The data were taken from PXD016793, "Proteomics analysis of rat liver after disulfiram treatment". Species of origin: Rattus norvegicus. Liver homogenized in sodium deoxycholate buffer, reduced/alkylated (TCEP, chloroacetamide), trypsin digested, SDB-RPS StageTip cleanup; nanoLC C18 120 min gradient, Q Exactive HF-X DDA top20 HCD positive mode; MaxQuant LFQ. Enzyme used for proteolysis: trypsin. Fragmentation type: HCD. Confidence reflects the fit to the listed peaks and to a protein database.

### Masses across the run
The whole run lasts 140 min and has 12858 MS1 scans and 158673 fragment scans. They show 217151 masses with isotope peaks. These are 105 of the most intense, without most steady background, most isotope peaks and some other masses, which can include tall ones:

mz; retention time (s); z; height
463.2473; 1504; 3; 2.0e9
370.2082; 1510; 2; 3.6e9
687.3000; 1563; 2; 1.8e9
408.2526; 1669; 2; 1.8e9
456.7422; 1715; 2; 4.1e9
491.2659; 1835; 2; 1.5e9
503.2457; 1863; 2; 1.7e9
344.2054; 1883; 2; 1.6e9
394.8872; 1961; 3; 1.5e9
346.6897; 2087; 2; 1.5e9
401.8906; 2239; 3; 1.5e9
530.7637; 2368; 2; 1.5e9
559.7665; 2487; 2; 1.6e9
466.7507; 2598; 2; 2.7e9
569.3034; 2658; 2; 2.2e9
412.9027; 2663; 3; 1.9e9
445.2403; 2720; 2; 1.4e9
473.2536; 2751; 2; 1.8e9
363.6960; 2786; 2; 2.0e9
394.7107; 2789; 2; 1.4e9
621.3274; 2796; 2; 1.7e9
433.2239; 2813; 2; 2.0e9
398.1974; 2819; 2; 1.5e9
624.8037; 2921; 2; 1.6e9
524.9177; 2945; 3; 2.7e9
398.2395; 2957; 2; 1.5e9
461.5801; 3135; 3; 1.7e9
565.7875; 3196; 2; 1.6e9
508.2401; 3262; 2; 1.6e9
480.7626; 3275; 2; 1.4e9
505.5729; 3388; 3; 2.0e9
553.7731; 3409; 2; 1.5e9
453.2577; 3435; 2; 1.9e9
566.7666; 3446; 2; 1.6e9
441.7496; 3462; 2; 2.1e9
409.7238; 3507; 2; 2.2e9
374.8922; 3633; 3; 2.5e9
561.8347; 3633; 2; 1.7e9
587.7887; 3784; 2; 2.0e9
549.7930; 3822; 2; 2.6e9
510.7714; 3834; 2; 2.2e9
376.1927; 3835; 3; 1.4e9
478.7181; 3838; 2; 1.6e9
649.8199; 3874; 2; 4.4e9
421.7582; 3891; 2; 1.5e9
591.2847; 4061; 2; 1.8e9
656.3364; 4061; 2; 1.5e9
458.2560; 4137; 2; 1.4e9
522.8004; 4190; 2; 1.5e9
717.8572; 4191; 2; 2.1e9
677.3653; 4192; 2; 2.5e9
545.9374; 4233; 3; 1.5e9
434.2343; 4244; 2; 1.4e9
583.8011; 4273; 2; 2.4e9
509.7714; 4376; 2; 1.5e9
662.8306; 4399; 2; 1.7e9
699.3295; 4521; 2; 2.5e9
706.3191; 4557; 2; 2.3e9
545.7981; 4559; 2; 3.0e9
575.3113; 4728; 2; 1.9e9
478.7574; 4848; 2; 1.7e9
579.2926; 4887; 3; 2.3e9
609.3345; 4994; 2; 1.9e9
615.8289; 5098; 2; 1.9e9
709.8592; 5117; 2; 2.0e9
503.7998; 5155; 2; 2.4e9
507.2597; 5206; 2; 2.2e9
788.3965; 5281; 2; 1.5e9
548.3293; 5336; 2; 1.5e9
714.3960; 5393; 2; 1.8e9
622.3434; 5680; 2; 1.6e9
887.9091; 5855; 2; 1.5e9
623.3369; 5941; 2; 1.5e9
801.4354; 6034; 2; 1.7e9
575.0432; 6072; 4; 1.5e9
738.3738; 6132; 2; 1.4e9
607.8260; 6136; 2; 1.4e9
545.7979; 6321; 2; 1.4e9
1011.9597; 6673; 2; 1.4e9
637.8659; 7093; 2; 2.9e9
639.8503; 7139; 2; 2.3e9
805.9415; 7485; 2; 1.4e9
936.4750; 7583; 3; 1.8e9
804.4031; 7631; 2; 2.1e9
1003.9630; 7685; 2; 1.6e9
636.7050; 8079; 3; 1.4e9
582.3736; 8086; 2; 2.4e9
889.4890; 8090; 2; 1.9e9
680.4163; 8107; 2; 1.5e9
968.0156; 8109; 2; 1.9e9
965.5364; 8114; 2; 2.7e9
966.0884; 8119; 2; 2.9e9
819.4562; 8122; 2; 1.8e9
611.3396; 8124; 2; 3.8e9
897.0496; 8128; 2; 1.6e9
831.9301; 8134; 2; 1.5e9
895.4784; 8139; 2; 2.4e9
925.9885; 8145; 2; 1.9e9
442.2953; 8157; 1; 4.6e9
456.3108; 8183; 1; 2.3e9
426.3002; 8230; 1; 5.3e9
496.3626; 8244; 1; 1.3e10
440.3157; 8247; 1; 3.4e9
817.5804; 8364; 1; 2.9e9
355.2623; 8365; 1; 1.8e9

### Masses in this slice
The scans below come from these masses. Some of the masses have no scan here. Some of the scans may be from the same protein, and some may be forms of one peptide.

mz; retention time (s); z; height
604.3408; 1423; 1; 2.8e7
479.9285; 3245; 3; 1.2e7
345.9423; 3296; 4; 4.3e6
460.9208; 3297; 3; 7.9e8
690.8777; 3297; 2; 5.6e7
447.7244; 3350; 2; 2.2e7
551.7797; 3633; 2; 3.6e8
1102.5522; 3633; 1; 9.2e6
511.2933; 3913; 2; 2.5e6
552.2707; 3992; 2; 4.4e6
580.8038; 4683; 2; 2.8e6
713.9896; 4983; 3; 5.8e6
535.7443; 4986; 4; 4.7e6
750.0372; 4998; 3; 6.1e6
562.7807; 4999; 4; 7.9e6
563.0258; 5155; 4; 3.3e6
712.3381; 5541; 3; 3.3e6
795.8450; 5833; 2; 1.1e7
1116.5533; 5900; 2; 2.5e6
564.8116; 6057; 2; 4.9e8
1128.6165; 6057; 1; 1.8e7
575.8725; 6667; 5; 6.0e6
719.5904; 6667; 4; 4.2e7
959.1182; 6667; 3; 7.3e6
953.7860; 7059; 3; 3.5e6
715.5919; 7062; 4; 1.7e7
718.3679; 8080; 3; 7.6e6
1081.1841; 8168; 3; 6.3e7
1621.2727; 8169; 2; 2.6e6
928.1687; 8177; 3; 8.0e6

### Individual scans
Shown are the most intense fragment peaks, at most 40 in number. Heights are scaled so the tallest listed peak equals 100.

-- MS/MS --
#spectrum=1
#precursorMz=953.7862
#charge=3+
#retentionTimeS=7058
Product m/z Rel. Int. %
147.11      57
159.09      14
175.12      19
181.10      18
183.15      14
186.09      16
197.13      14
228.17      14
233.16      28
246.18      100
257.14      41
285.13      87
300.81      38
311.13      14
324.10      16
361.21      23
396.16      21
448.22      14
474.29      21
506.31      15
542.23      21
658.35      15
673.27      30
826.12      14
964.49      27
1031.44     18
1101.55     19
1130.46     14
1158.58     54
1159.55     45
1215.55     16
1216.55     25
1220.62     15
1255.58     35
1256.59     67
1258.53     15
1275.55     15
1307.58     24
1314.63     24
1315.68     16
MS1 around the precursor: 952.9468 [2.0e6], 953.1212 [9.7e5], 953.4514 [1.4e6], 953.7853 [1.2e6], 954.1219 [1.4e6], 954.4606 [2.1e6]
Sequence: HFEQMKDDAIVC[+57.0215]NIGHFDVEIDVK
Reliability: secure
From: Adenosylhomocysteinase (Ahcy, P10760)
Ions assigned: y1 (147.11) | y2 (246.18) | y3 (361.21) | y4 (474.29) | y8 (964.49) | y9 (1101.55) | y10 (1158.58) | y20^2 (1159.55) | b2 (285.13) | b4 (542.23) | b5 (673.27) | b10 (1215.55) | b11 (1314.63) | b22^2 (1307.58) | y2-18 (228.17) | b3-18 (396.16) | a2 (257.14)

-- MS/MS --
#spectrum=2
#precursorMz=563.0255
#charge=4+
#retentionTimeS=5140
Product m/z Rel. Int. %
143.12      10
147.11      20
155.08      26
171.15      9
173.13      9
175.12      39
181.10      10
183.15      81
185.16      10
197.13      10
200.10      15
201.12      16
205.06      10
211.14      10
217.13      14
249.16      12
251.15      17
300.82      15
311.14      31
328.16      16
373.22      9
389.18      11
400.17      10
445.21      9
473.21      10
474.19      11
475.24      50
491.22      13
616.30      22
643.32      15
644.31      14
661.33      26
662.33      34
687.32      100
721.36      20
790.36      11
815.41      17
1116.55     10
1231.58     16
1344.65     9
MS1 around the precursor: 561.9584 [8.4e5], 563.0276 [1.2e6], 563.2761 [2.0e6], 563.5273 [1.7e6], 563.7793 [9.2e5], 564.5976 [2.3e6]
Sequence: QAQYLGM[+15.9949]PIN[+0.9840]GPFKPDHYR
Reliability: secure
From: Adenosylhomocysteinase (Ahcy, P10760)
Ions assigned: y1 (175.12) | y3 (475.24) | y5 (687.32) | y6 (815.41) | y9 (1116.55) | y10 (1231.58) | y10^2 (616.30) | y11 (1344.65) | y12^2 (721.36) | b2 (200.10) | b3 (328.16) | b4 (491.22) | b6 (661.33) | b3-17 (311.14) | b4-18 (473.21) | b4-17 (474.19) | b6-18 (643.32) | b6-17 (644.31) | b7-18 (790.36) | internal-GP (155.08) | internal-PI-28 (183.15) | internal-GM[+15.9949] (205.06) | internal-PI (211.14) | internal-PFK (373.22)

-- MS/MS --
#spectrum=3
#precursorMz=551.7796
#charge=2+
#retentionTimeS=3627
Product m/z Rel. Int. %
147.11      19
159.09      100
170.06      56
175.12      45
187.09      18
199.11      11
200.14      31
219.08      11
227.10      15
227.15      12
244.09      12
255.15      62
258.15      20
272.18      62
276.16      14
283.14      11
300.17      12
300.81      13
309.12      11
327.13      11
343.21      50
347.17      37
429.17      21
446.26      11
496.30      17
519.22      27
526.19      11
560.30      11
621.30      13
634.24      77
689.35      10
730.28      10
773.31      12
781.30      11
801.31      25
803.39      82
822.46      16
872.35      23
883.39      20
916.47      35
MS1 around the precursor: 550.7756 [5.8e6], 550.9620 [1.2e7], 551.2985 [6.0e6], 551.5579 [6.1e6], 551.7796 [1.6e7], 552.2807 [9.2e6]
Sequence: WLNENAVEK
Reliability: secure
From: Adenosylhomocysteinase (Ahcy, P10760)
Ions assigned: y1 (147.11) | y2 (276.16) | y4 (446.26) | y5 (560.30) | y6 (689.35) | y7 (803.39) | y8 (916.47) | b2 (300.17) | y2-18 (258.15) | a2 (272.18) | internal-NENA (429.17) | immonium W (159.09)
Another precursor seems to contribute: SGEHDFGAAFDGDGDR [z=3] - y1 (175.12) | y3 (347.17) | y5 (519.22) | b5 (526.19) | y6 (634.24) | b7 (730.28) | b8 (801.31) | b9 (872.35)

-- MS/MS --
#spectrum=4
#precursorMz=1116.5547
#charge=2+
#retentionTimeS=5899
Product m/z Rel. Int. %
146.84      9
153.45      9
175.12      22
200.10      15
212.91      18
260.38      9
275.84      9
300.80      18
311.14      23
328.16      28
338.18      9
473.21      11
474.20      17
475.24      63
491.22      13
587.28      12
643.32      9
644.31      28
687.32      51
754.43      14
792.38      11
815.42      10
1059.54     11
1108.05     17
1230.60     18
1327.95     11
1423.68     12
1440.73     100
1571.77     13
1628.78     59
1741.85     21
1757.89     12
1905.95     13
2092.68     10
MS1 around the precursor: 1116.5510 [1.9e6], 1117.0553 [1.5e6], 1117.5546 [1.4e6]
Against scan 2, the neutral mass is about 16.98 Da lighter. Shared peaks include that scan's b2, b3, b4, y1, y3, y5 and y6.
Sequence: QAQYLGMPINGPFKPDHYR
Reliability: secure
From: Adenosylhomocysteinase (Ahcy, P10760)
Ions assigned: y1 (175.12) | y2 (338.18) | y3 (475.24) | y5 (687.32) | y6 (815.42) | y8 (1059.54) | y10 (1230.60) | y12 (1440.73) | y13 (1571.77) | y14 (1628.78) | y15 (1741.85) | b2 (200.10) | b3 (328.16) | b4 (491.22) | b7 (792.38) | b16 (1757.89) | b3-17 (311.14) | b4-18 (473.21) | b4-17 (474.20) | b5-17 (587.28) | b6-18 (643.32) | b6-17 (644.31) | precursor-17^2 (1108.05)

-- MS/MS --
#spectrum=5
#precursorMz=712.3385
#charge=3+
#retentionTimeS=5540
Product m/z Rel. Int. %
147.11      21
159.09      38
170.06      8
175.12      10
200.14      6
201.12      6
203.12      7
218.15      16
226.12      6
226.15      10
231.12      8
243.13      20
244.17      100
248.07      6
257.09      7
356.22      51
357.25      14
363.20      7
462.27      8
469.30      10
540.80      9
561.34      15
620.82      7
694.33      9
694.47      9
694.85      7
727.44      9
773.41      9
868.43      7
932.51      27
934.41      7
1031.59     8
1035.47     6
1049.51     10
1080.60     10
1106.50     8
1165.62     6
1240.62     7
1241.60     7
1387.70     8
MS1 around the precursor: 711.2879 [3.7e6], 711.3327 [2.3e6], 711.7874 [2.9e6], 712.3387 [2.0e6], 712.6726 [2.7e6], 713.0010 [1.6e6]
Sequence: WSSC[+57.0215]NIFSTQDH[+57.0215]AAAAIAK
Reliability: outside chance
From: Adenosylhomocysteinase (Ahcy, P10760), if the peptide is right
Ions assigned: y1 (147.11) | y2 (218.15) | y12 (1240.62) | y12^2 (620.82) | y13 (1387.70) | y2-18 (200.14) | y2-17 (201.12) | immonium W (159.09)

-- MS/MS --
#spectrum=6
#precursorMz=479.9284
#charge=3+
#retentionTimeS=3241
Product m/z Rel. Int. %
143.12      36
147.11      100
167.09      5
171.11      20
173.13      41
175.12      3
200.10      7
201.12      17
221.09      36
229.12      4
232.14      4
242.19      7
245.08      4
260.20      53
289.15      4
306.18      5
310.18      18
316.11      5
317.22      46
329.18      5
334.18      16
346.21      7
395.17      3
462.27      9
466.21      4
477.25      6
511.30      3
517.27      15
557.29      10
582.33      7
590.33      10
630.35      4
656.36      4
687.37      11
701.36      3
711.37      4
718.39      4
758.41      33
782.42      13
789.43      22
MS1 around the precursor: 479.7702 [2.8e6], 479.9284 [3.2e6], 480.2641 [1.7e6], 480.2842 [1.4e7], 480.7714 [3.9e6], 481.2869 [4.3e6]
Sequence: KLDEAVAEAH[+57.0215]LGK
Reliability: probable
From: Adenosylhomocysteinase (Ahcy, P10760)
Ions assigned: y1 (147.11) | y3 (317.22) | y4 (511.30) | y5 (582.33) | y6 (711.37) | y7 (782.42) | b2 (242.19) | b5 (557.29) | b6 (656.36) | internal-DEA (316.11) | internal-EAH[+57.0215] (395.17) | internal-AEAH[+57.0215] (466.21)

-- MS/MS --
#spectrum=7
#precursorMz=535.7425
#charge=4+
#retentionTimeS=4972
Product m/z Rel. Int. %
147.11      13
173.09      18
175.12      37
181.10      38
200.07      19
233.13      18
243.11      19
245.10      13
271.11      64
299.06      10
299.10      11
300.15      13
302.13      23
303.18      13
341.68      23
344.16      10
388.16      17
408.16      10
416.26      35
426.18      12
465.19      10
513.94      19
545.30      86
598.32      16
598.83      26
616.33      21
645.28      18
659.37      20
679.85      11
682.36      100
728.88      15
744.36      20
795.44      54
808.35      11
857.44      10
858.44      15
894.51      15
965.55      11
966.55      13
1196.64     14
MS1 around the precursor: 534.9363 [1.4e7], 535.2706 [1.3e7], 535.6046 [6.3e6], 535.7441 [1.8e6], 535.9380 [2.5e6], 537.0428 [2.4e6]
Sequence: SHYPFEDEDGC[+57.0215]VIYRPR
Reliability: uncertain
From: C3 and PZP-like, alpha-2-macroglobulin domain containing 8 (Mug6, A0A8I6AMC9), if the peptide is right
Ions assigned: y1 (175.12) | b3 (388.16) | b4^2 (243.11)
Another precursor seems to contribute: M[+15.9949]PYTEAVIHEIQR [z=3] - b2 (245.10) | y2 (303.18) | b3 (408.16) | y3 (416.26) | y4 (545.30) | y5 (682.36) | y6 (795.44) | b7 (808.35) | y8 (965.55)

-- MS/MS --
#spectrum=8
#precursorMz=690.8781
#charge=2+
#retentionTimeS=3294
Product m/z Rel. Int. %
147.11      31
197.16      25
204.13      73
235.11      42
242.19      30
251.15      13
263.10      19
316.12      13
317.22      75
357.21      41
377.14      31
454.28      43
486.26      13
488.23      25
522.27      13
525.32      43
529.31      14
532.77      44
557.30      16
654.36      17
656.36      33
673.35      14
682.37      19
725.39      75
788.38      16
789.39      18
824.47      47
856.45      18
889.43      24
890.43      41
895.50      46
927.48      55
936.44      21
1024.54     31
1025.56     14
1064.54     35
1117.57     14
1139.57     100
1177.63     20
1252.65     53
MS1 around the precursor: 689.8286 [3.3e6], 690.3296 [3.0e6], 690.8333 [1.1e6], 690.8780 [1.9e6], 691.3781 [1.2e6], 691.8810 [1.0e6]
Compared with scan 6, the neutral mass is about 57.02 Da lighter. Shared peaks include that scan's b2, b5, b6, y1 and y3. Shifted by that mass: that scan's y4 to 454.28, y5 to 525.32, y6 to 654.36, y7 to 725.39.
Sequence: KLDEAVAEAHLGK
Reliability: secure
From: Adenosylhomocysteinase (Ahcy, P10760)
Ions assigned: y1 (147.11) | y2 (204.13) | y3 (317.22) | y4 (454.28) | y5 (525.32) | y6 (654.36) | y7 (725.39) | y8 (824.47) | y9 (895.50) | y10 (1024.54) | y11 (1139.57) | y12 (1252.65) | b2 (242.19) | b3 (357.21) | b4 (486.26) | b5 (557.30) | b6 (656.36) | b8 (856.45) | b9 (927.48) | b10 (1064.54) | b10^2 (532.77) | b11 (1177.63) | precursor-17^2 (682.37) | internal-HL (251.15) | internal-DEA (316.12)

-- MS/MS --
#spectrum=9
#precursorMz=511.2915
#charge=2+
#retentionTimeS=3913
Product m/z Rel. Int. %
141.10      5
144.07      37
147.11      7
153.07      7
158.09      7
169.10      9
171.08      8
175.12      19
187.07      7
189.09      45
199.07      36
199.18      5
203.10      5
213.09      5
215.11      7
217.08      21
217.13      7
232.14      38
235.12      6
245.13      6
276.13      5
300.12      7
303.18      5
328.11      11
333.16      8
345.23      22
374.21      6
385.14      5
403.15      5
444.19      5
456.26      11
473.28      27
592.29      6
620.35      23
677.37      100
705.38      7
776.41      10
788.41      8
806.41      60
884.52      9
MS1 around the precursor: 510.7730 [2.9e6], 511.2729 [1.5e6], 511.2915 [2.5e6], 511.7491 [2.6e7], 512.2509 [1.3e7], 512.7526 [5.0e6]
Sequence: HPQ[+0.9840]LLSGIR
Reliability: outside chance
From: Adenosylhomocysteinase (Ahcy, P10760), if the peptide is right
Ions assigned: y1 (175.12) | y3 (345.23) | y8 (884.52) | b2 (235.12) | y1-17 (158.09)

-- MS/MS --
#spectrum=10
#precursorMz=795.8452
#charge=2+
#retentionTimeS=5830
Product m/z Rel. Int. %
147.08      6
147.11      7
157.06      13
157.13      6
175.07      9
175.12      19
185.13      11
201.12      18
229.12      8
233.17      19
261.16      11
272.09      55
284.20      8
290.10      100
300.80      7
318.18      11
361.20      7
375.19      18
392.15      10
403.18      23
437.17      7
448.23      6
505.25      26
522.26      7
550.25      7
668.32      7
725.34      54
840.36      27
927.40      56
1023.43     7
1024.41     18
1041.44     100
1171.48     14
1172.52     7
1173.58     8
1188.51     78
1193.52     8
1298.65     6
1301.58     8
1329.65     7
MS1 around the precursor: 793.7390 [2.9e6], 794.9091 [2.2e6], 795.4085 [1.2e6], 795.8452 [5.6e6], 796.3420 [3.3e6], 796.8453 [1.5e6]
Sequence: SSDLFNSDGYGSWR
Reliability: secure
From: C3 and PZP-like, alpha-2-macroglobulin domain containing 8 (Mug6, A0A8I6AMC9)
Ions assigned: y1 (175.12) | y2 (361.20) | y3 (448.23) | y4 (505.25) | y5 (668.32) | y6 (725.34) | y7 (840.36) | y8 (927.40) | y9 (1041.44) | y10 (1188.51) | y11 (1301.58) | b2 (175.07) | b3 (290.10) | b4 (403.18) | b5 (550.25) | y9-18 (1023.43) | y9-17 (1024.41) | y10-17 (1171.48) | b2-18 (157.06) | b3-18 (272.09) | a2 (147.08) | a4 (375.19) | a5 (522.26) | internal-DL-28 (201.12) | internal-DL (229.12) | internal-LF-28 (233.17) | internal-LF (261.16)

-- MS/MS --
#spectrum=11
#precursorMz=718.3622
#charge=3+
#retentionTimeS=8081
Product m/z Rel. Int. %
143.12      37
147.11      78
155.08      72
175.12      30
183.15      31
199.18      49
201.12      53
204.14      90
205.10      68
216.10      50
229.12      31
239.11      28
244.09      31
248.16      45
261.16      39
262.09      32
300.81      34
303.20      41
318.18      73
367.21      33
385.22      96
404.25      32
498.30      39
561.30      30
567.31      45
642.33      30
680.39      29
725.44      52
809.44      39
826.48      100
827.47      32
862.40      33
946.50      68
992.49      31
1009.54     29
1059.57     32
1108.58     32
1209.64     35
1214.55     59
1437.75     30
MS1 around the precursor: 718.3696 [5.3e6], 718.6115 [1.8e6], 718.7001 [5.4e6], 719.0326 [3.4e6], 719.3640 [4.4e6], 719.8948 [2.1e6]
Sequence: GPLNM[+15.9949]ILDDGGDLTNLIHTK
Reliability: probable
From: Adenosylhomocysteinase (Ahcy, P10760)
Ions assigned: y1 (147.11) | y2 (248.16) | y3 (385.22) | y4 (498.30) | y6 (725.44) | y7 (826.48) | b2 (155.08) | b6 (642.33) | b12 (1214.55) | y3-18 (367.21) | y7-17 (809.44)

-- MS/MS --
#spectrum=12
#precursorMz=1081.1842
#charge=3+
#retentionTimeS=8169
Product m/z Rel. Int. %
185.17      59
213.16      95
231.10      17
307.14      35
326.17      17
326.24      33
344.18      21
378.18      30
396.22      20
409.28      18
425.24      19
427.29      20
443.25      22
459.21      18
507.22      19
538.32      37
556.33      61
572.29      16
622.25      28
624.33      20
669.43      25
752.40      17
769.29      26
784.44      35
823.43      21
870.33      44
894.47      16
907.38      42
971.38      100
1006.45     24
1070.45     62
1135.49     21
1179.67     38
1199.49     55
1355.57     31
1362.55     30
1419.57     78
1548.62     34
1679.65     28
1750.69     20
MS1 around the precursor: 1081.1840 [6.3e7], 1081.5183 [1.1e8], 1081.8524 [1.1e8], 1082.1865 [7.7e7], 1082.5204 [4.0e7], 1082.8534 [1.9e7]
Sequence: VIITEIDPINALQAAMEGYEVTTM[+15.9949]DEAC[+57.0215]K
Reliability: secure
From: Adenosylhomocysteinase (Ahcy, P10760)
Ions assigned: y2 (307.14) | y3 (378.18) | y4 (507.22) | y5 (622.25) | y6 (769.29) | y7 (870.33) | y8 (971.38) | y9 (1070.45) | y10 (1199.49) | y11 (1362.55) | y12 (1419.57) | y13 (1548.62) | y14 (1679.65) | y15 (1750.69) | b2 (213.16) | b3 (326.24) | b4 (427.29) | b5 (556.33) | b6 (669.43) | b7 (784.44) | b11 (1179.67) | y8-64 (907.38) | y9-64 (1006.45) | y10-64 (1135.49) | y12-64 (1355.57) | b4-18 (409.28) | b5-18 (538.32) | a2 (185.17) | internal-TE (231.10) | internal-IDP (326.17) | internal-ITE (344.18) | internal-PINA (396.22) | internal-TEID (459.21)

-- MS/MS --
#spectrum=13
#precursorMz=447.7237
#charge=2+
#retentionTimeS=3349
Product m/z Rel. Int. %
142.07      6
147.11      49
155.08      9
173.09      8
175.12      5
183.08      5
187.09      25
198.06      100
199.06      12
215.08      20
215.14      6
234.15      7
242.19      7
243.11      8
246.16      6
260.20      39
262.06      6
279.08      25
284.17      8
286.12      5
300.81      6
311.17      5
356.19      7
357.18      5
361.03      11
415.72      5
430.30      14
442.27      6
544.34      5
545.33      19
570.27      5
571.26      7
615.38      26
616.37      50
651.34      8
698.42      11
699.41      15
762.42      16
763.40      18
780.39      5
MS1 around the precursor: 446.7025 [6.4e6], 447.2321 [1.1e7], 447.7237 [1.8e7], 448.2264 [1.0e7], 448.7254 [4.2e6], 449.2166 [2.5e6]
Sequence: MM[+15.9949]AN[+0.9840]GILK
Reliability: secure
From: Adenosylhomocysteinase (Ahcy, P10760)
Ions assigned: y1 (147.11) | y2 (260.20) | y4 (430.30) | y5 (545.33) | y6 (616.37) | y7 (763.40) | b2 (279.08) | y2-18 (242.19) | b2-64 (215.08) | b3-64 (286.12) | b6-64 (571.26) | precursor-64^2 (415.72) | internal-AN[+0.9840]GI (357.18)

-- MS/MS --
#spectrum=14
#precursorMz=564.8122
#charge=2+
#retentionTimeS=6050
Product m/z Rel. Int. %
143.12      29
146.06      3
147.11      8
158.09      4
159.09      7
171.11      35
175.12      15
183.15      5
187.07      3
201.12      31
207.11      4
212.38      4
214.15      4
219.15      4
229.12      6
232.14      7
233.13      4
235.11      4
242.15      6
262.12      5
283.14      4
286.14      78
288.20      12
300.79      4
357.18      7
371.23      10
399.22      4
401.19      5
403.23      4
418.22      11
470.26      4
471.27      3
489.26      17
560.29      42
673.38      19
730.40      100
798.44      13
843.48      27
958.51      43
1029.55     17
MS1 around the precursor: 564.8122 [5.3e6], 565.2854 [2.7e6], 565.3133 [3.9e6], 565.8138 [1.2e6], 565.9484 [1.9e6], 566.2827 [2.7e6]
Sequence: VADIGLAAWGR
Reliability: secure
From: Adenosylhomocysteinase (Ahcy, P10760)
Ions assigned: y1 (175.12) | y2 (232.14) | y3 (418.22) | y4 (489.26) | y5 (560.29) | y6 (673.38) | y7 (730.40) | y8 (843.48) | y9 (958.51) | y10 (1029.55) | b2 (171.11) | b3 (286.14) | b4 (399.22) | y1-17 (158.09) | y3-17 (401.19) | a2 (143.12) | a4 (371.23) | internal-AD (187.07) | internal-DI-28 (201.12) | internal-DI (229.12) | internal-GLA (242.15) | internal-ADIG (357.18) | immonium W (159.09)

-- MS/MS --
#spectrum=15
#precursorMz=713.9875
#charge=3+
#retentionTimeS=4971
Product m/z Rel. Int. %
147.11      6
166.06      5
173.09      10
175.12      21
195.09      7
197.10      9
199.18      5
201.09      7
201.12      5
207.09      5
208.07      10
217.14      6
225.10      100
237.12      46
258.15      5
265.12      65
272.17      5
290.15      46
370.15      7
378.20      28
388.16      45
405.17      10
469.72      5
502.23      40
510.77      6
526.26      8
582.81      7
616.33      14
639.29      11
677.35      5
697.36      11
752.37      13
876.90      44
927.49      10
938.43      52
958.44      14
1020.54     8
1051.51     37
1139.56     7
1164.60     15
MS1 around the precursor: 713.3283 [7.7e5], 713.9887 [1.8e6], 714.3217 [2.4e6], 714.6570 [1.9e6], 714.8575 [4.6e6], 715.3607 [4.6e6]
Sequence: SHYPFEDEDGC[+57.0215]VIYRPR
Reliability: probable
From: C3 and PZP-like, alpha-2-macroglobulin domain containing 8 (Mug6, A0A8I6AMC9)
Ions assigned: y1 (175.12) | y2 (272.17) | y8 (1020.54) | y8^2 (510.77) | y14^2 (876.90) | y15^2 (958.44) | b2 (225.10) | b3 (388.16) | b2-18 (207.09) | b3-18 (370.15) | a2 (197.10)
Another precursor seems to contribute: TYIIGELHPDDR [z=2] - b2 (265.12) | y2 (290.15) | b3 (378.20) | y3 (405.17) | y4 (502.23) | y5 (639.29) | b6 (677.35) | y6 (752.37) | b8 (927.49) | y8 (938.43) | y9 (1051.51) | b10 (1139.56) | y10 (1164.60)

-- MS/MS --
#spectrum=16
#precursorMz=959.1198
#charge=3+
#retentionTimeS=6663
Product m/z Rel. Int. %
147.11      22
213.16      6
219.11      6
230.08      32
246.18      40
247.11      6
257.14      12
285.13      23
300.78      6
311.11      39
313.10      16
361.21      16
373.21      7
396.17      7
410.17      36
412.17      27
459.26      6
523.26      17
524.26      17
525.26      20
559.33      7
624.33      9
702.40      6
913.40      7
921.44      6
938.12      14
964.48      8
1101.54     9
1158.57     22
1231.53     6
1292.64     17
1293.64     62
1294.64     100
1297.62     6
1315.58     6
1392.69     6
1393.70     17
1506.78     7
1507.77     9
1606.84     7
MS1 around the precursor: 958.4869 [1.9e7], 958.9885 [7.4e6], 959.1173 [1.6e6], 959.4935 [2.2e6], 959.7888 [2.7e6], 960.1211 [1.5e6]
Relative to scan 1, this peptide measures about 16.00 Da heavier. The peaks in common include scan 1's b2, y1, y2, y3, y8, y9 and y10. Moved by the same mass, divided by the ion's charge: scan 1's b10 to 1231.53, b22^2 to 1315.58.
Sequence: HFEQM[+15.9949]KDDAIVC[+57.0215]NIGHFDVEIDVK
Reliability: probable
From: Adenosylhomocysteinase (Ahcy, P10760)
Ions assigned: y1 (147.11) | y2 (246.18) | y3 (361.21) | y6 (702.40) | y8 (964.48) | y9 (1101.54) | y10 (1158.57) | b2 (285.13) | b10 (1231.53) | b22^2 (1315.58) | b3-18 (396.17) | a2 (257.14)

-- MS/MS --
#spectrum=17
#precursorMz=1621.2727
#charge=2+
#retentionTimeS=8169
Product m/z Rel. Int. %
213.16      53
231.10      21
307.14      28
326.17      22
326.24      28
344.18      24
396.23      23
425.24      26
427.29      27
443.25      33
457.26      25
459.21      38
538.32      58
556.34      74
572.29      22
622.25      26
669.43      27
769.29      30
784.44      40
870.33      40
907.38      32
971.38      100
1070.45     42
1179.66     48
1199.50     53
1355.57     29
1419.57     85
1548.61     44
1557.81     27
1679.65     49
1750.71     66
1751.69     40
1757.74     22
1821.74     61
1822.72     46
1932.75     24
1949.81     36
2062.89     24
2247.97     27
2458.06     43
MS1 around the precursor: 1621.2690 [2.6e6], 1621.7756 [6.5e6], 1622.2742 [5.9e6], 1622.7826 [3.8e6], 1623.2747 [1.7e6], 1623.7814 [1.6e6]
Same neutral mass as scan 12, in a different charge state and at about the same time. Shared peaks include scan 12's y7, y8, y9, y10, y12, y13, y14 and y15.
Sequence: VIITEIDPINALQAAMEGYEVTTM[+15.9949]DEAC[+57.0215]K
Reliability: secure
From: Adenosylhomocysteinase (Ahcy, P10760)
Ions assigned: y2 (307.14) | y5 (622.25) | y6 (769.29) | y7 (870.33) | y8 (971.38) | y9 (1070.45) | y10 (1199.50) | y12 (1419.57) | y13 (1548.61) | y14 (1679.65) | y15 (1750.71) | y16 (1821.74) | y17 (1949.81) | y18 (2062.89) | y20 (2247.97) | y22 (2458.06) | b2 (213.16) | b3 (326.24) | b4 (427.29) | b5 (556.34) | b6 (669.43) | b7 (784.44) | b11 (1179.66) | y8-64 (907.38) | y12-64 (1355.57) | y16-64 (1757.74) | y17-17 (1932.75) | b5-18 (538.32) | internal-TE (231.10) | internal-IDP (326.17) | internal-ITE (344.18) | internal-PINA (396.23) | internal-IITE (457.26) | internal-TEID (459.21)

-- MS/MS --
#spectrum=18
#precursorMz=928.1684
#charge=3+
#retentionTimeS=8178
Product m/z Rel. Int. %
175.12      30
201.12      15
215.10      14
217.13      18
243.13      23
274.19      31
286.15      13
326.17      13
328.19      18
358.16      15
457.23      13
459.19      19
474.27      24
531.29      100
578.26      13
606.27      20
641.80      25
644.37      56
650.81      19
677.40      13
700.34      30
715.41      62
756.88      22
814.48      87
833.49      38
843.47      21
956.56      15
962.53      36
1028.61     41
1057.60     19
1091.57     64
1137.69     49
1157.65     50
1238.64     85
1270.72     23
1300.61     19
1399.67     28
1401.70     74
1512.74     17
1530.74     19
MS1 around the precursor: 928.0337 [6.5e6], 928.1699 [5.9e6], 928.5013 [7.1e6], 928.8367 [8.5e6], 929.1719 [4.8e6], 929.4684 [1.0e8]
Sequence: IAGC[+57.0215]LHM[+15.9949]TVETAVLIETLVALGAEVR
Reliability: probable
From: Adenosylhomocysteinase (Ahcy, P10760)
Ions assigned: y1 (175.12) | y2 (274.19) | y4 (474.27) | y5 (531.29) | y6 (644.37) | y7 (715.41) | y8 (814.48) | y10 (1028.61) | y11 (1157.65) | b12 (1300.61) | b12^2 (650.81) | b13 (1399.67) | b13^2 (700.34) | b14^2 (756.88) | b12-18^2 (641.80) | internal-TV (201.12) | internal-IE (243.13)

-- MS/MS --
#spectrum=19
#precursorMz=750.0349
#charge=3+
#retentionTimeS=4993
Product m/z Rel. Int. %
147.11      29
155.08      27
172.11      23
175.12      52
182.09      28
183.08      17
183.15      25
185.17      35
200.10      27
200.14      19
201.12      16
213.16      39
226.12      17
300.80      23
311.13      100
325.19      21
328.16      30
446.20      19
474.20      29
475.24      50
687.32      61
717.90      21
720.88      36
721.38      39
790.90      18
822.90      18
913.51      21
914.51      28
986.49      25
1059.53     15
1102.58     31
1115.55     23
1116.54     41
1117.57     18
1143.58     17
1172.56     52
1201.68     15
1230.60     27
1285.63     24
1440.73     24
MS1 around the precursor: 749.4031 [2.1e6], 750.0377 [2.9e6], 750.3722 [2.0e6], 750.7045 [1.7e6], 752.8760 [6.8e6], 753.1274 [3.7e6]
Against scan 2, this peptide measures about 0.99 Da lighter. Shared peaks include scan 2's b2, b3, y1, y3, y5 and y9. Shifted by that mass, divided by the ion's charge: scan 2's y10 to 1230.60, y12^2 to 720.88.
Sequence: QAQYLGM[+15.9949]PINGPFKPDHYR
Reliability: secure
From: Adenosylhomocysteinase (Ahcy, P10760)
Ions assigned: y1 (175.12) | y3 (475.24) | y5 (687.32) | y8 (1059.53) | y9 (1116.54) | y10 (1230.60) | y12 (1440.73) | y12^2 (720.88) | y14^2 (822.90) | b2 (200.10) | b3 (328.16) | y14-64^2 (790.90) | b2-18 (182.09) | b2-17 (183.08) | b3-17 (311.13) | b4-17 (474.20) | b11-17 (1172.56) | a2 (172.11) | internal-GP (155.08) | internal-PIN (325.19) | y12^2 M+1 (721.38)

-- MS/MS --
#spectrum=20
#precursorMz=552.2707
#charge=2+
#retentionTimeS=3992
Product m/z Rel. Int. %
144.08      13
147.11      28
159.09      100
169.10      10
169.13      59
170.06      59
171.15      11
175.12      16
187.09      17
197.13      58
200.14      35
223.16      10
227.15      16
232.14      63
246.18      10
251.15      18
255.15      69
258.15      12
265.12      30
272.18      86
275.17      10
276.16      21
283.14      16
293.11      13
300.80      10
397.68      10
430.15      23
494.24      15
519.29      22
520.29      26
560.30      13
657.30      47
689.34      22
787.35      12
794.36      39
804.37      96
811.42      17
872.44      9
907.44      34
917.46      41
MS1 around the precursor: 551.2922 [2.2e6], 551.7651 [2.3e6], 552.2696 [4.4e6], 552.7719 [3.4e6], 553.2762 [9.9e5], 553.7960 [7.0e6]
Against scan 3, this peptide measures about 0.98 Da heavier. The peaks in common include that scan's y1, y2, y5 and y6. Shifted by that mass: that scan's y7 to 804.37, y8 to 917.46.
Sequence: WLN[+0.9840]ENAVEK
Reliability: secure
From: Adenosylhomocysteinase (Ahcy, P10760)
Ions assigned: y1 (147.11) | y2 (276.16) | y5 (560.30) | y6 (689.34) | y7 (804.37) | y8 (917.46) | y2-18 (258.15) | y7-17 (787.35) | a2 (272.18) | internal-N[+0.9840]ENA (430.15) | immonium W (159.09)

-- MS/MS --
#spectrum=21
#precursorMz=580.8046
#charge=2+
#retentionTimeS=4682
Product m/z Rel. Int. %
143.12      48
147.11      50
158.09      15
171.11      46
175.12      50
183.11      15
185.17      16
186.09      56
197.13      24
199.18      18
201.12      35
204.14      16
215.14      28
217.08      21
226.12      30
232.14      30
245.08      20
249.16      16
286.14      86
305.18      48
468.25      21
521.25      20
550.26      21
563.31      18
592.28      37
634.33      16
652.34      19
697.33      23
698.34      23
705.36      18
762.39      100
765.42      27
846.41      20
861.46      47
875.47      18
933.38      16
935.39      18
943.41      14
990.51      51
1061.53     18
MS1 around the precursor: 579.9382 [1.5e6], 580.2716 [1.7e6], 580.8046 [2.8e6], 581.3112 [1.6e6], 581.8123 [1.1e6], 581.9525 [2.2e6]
Against scan 14, the neutral mass is about 31.98 Da heavier. The peaks in common include scan 14's b2, b3, y1 and y2. Shifted by that mass: scan 14's y4 to 521.25, y5 to 592.28, y6 to 705.36, y7 to 762.39, y8 to 875.47.
Sequence: VADIGLAAW[+31.9898]GR
Reliability: probable
From: Adenosylhomocysteinase (Ahcy, P10760)
Ions assigned: y1 (175.12) | y2 (232.14) | y4 (521.25) | y5 (592.28) | y6 (705.36) | y7 (762.39) | y8 (875.47) | y9 (990.51) | y10 (1061.53) | b2 (171.11) | b3 (286.14) | y1-17 (158.09) | a2 (143.12)

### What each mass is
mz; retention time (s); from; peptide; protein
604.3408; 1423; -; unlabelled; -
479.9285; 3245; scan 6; KLDEAVAEAH[+57.0215]LGK; Ahcy
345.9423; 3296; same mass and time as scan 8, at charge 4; KLDEAVAEAHLGK; Ahcy
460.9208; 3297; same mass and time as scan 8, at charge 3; KLDEAVAEAHLGK; Ahcy
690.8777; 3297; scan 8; KLDEAVAEAHLGK; Ahcy
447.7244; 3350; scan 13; MM[+15.9949]AN[+0.9840]GILK; Ahcy
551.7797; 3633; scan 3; WLNENAVEK; Ahcy
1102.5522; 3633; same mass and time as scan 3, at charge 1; WLNENAVEK; Ahcy
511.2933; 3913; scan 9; HPQ[+0.9840]LLSGIR (only a guess); Ahcy, if the peptide is right
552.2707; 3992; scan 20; WLN[+0.9840]ENAVEK; Ahcy
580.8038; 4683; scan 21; VADIGLAAW[+31.9898]GR; Ahcy
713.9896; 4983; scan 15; SHYPFEDEDGC[+57.0215]VIYRPR; Mug6
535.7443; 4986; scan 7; SHYPFEDEDGC[+57.0215]VIYRPR (uncertain); Mug6, if the peptide is right
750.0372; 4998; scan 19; QAQYLGM[+15.9949]PINGPFKPDHYR; Ahcy
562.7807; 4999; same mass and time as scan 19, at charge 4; QAQYLGM[+15.9949]PINGPFKPDHYR; Ahcy
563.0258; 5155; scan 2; QAQYLGM[+15.9949]PIN[+0.9840]GPFKPDHYR; Ahcy
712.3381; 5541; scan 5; WSSC[+57.0215]NIFSTQDH[+57.0215]AAAAIAK (only a guess); Ahcy, if the peptide is right
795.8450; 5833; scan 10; SSDLFNSDGYGSWR; Mug6
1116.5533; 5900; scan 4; QAQYLGMPINGPFKPDHYR; Ahcy
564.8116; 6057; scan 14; VADIGLAAWGR; Ahcy
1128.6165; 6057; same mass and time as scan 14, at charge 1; VADIGLAAWGR; Ahcy
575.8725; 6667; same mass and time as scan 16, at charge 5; HFEQM[+15.9949]KDDAIVC[+57.0215]NIGHFDVEIDVK; Ahcy
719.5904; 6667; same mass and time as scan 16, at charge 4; HFEQM[+15.9949]KDDAIVC[+57.0215]NIGHFDVEIDVK; Ahcy
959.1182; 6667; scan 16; HFEQM[+15.9949]KDDAIVC[+57.0215]NIGHFDVEIDVK; Ahcy
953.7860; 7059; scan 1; HFEQMKDDAIVC[+57.0215]NIGHFDVEIDVK; Ahcy
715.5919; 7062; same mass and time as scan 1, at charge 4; HFEQMKDDAIVC[+57.0215]NIGHFDVEIDVK; Ahcy
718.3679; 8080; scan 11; GPLNM[+15.9949]ILDDGGDLTNLIHTK; Ahcy
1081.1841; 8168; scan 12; VIITEIDPINALQAAMEGYEVTTM[+15.9949]DEAC[+57.0215]K; Ahcy
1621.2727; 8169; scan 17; VIITEIDPINALQAAMEGYEVTTM[+15.9949]DEAC[+57.0215]K; Ahcy
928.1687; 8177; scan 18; IAGC[+57.0215]LHM[+15.9949]TVETAVLIETLVALGAEVR; Ahcy

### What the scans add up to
- Scans 1, 2, 3, 4, 6, 8, 11, 12, 13, 14, 16, 17, 18, 19, 20 and 21: 9 peptides of Adenosylhomocysteinase (Ahcy, P10760). These scans cover residues 9-19, 50-75, 123-142, 167-174, 239-267, 286-318, 389-401 and 413-431 of its 432 residues. Scans 5 and 9 may belong here too.
- Scans 10 and 15: 2 peptides of C3 and PZP-like, alpha-2-macroglobulin domain containing 8 (Mug6, A0A8I6AMC9). These scans cover residues 633-649 and 702-715 of its 1486 residues. Scan 7 may belong here too.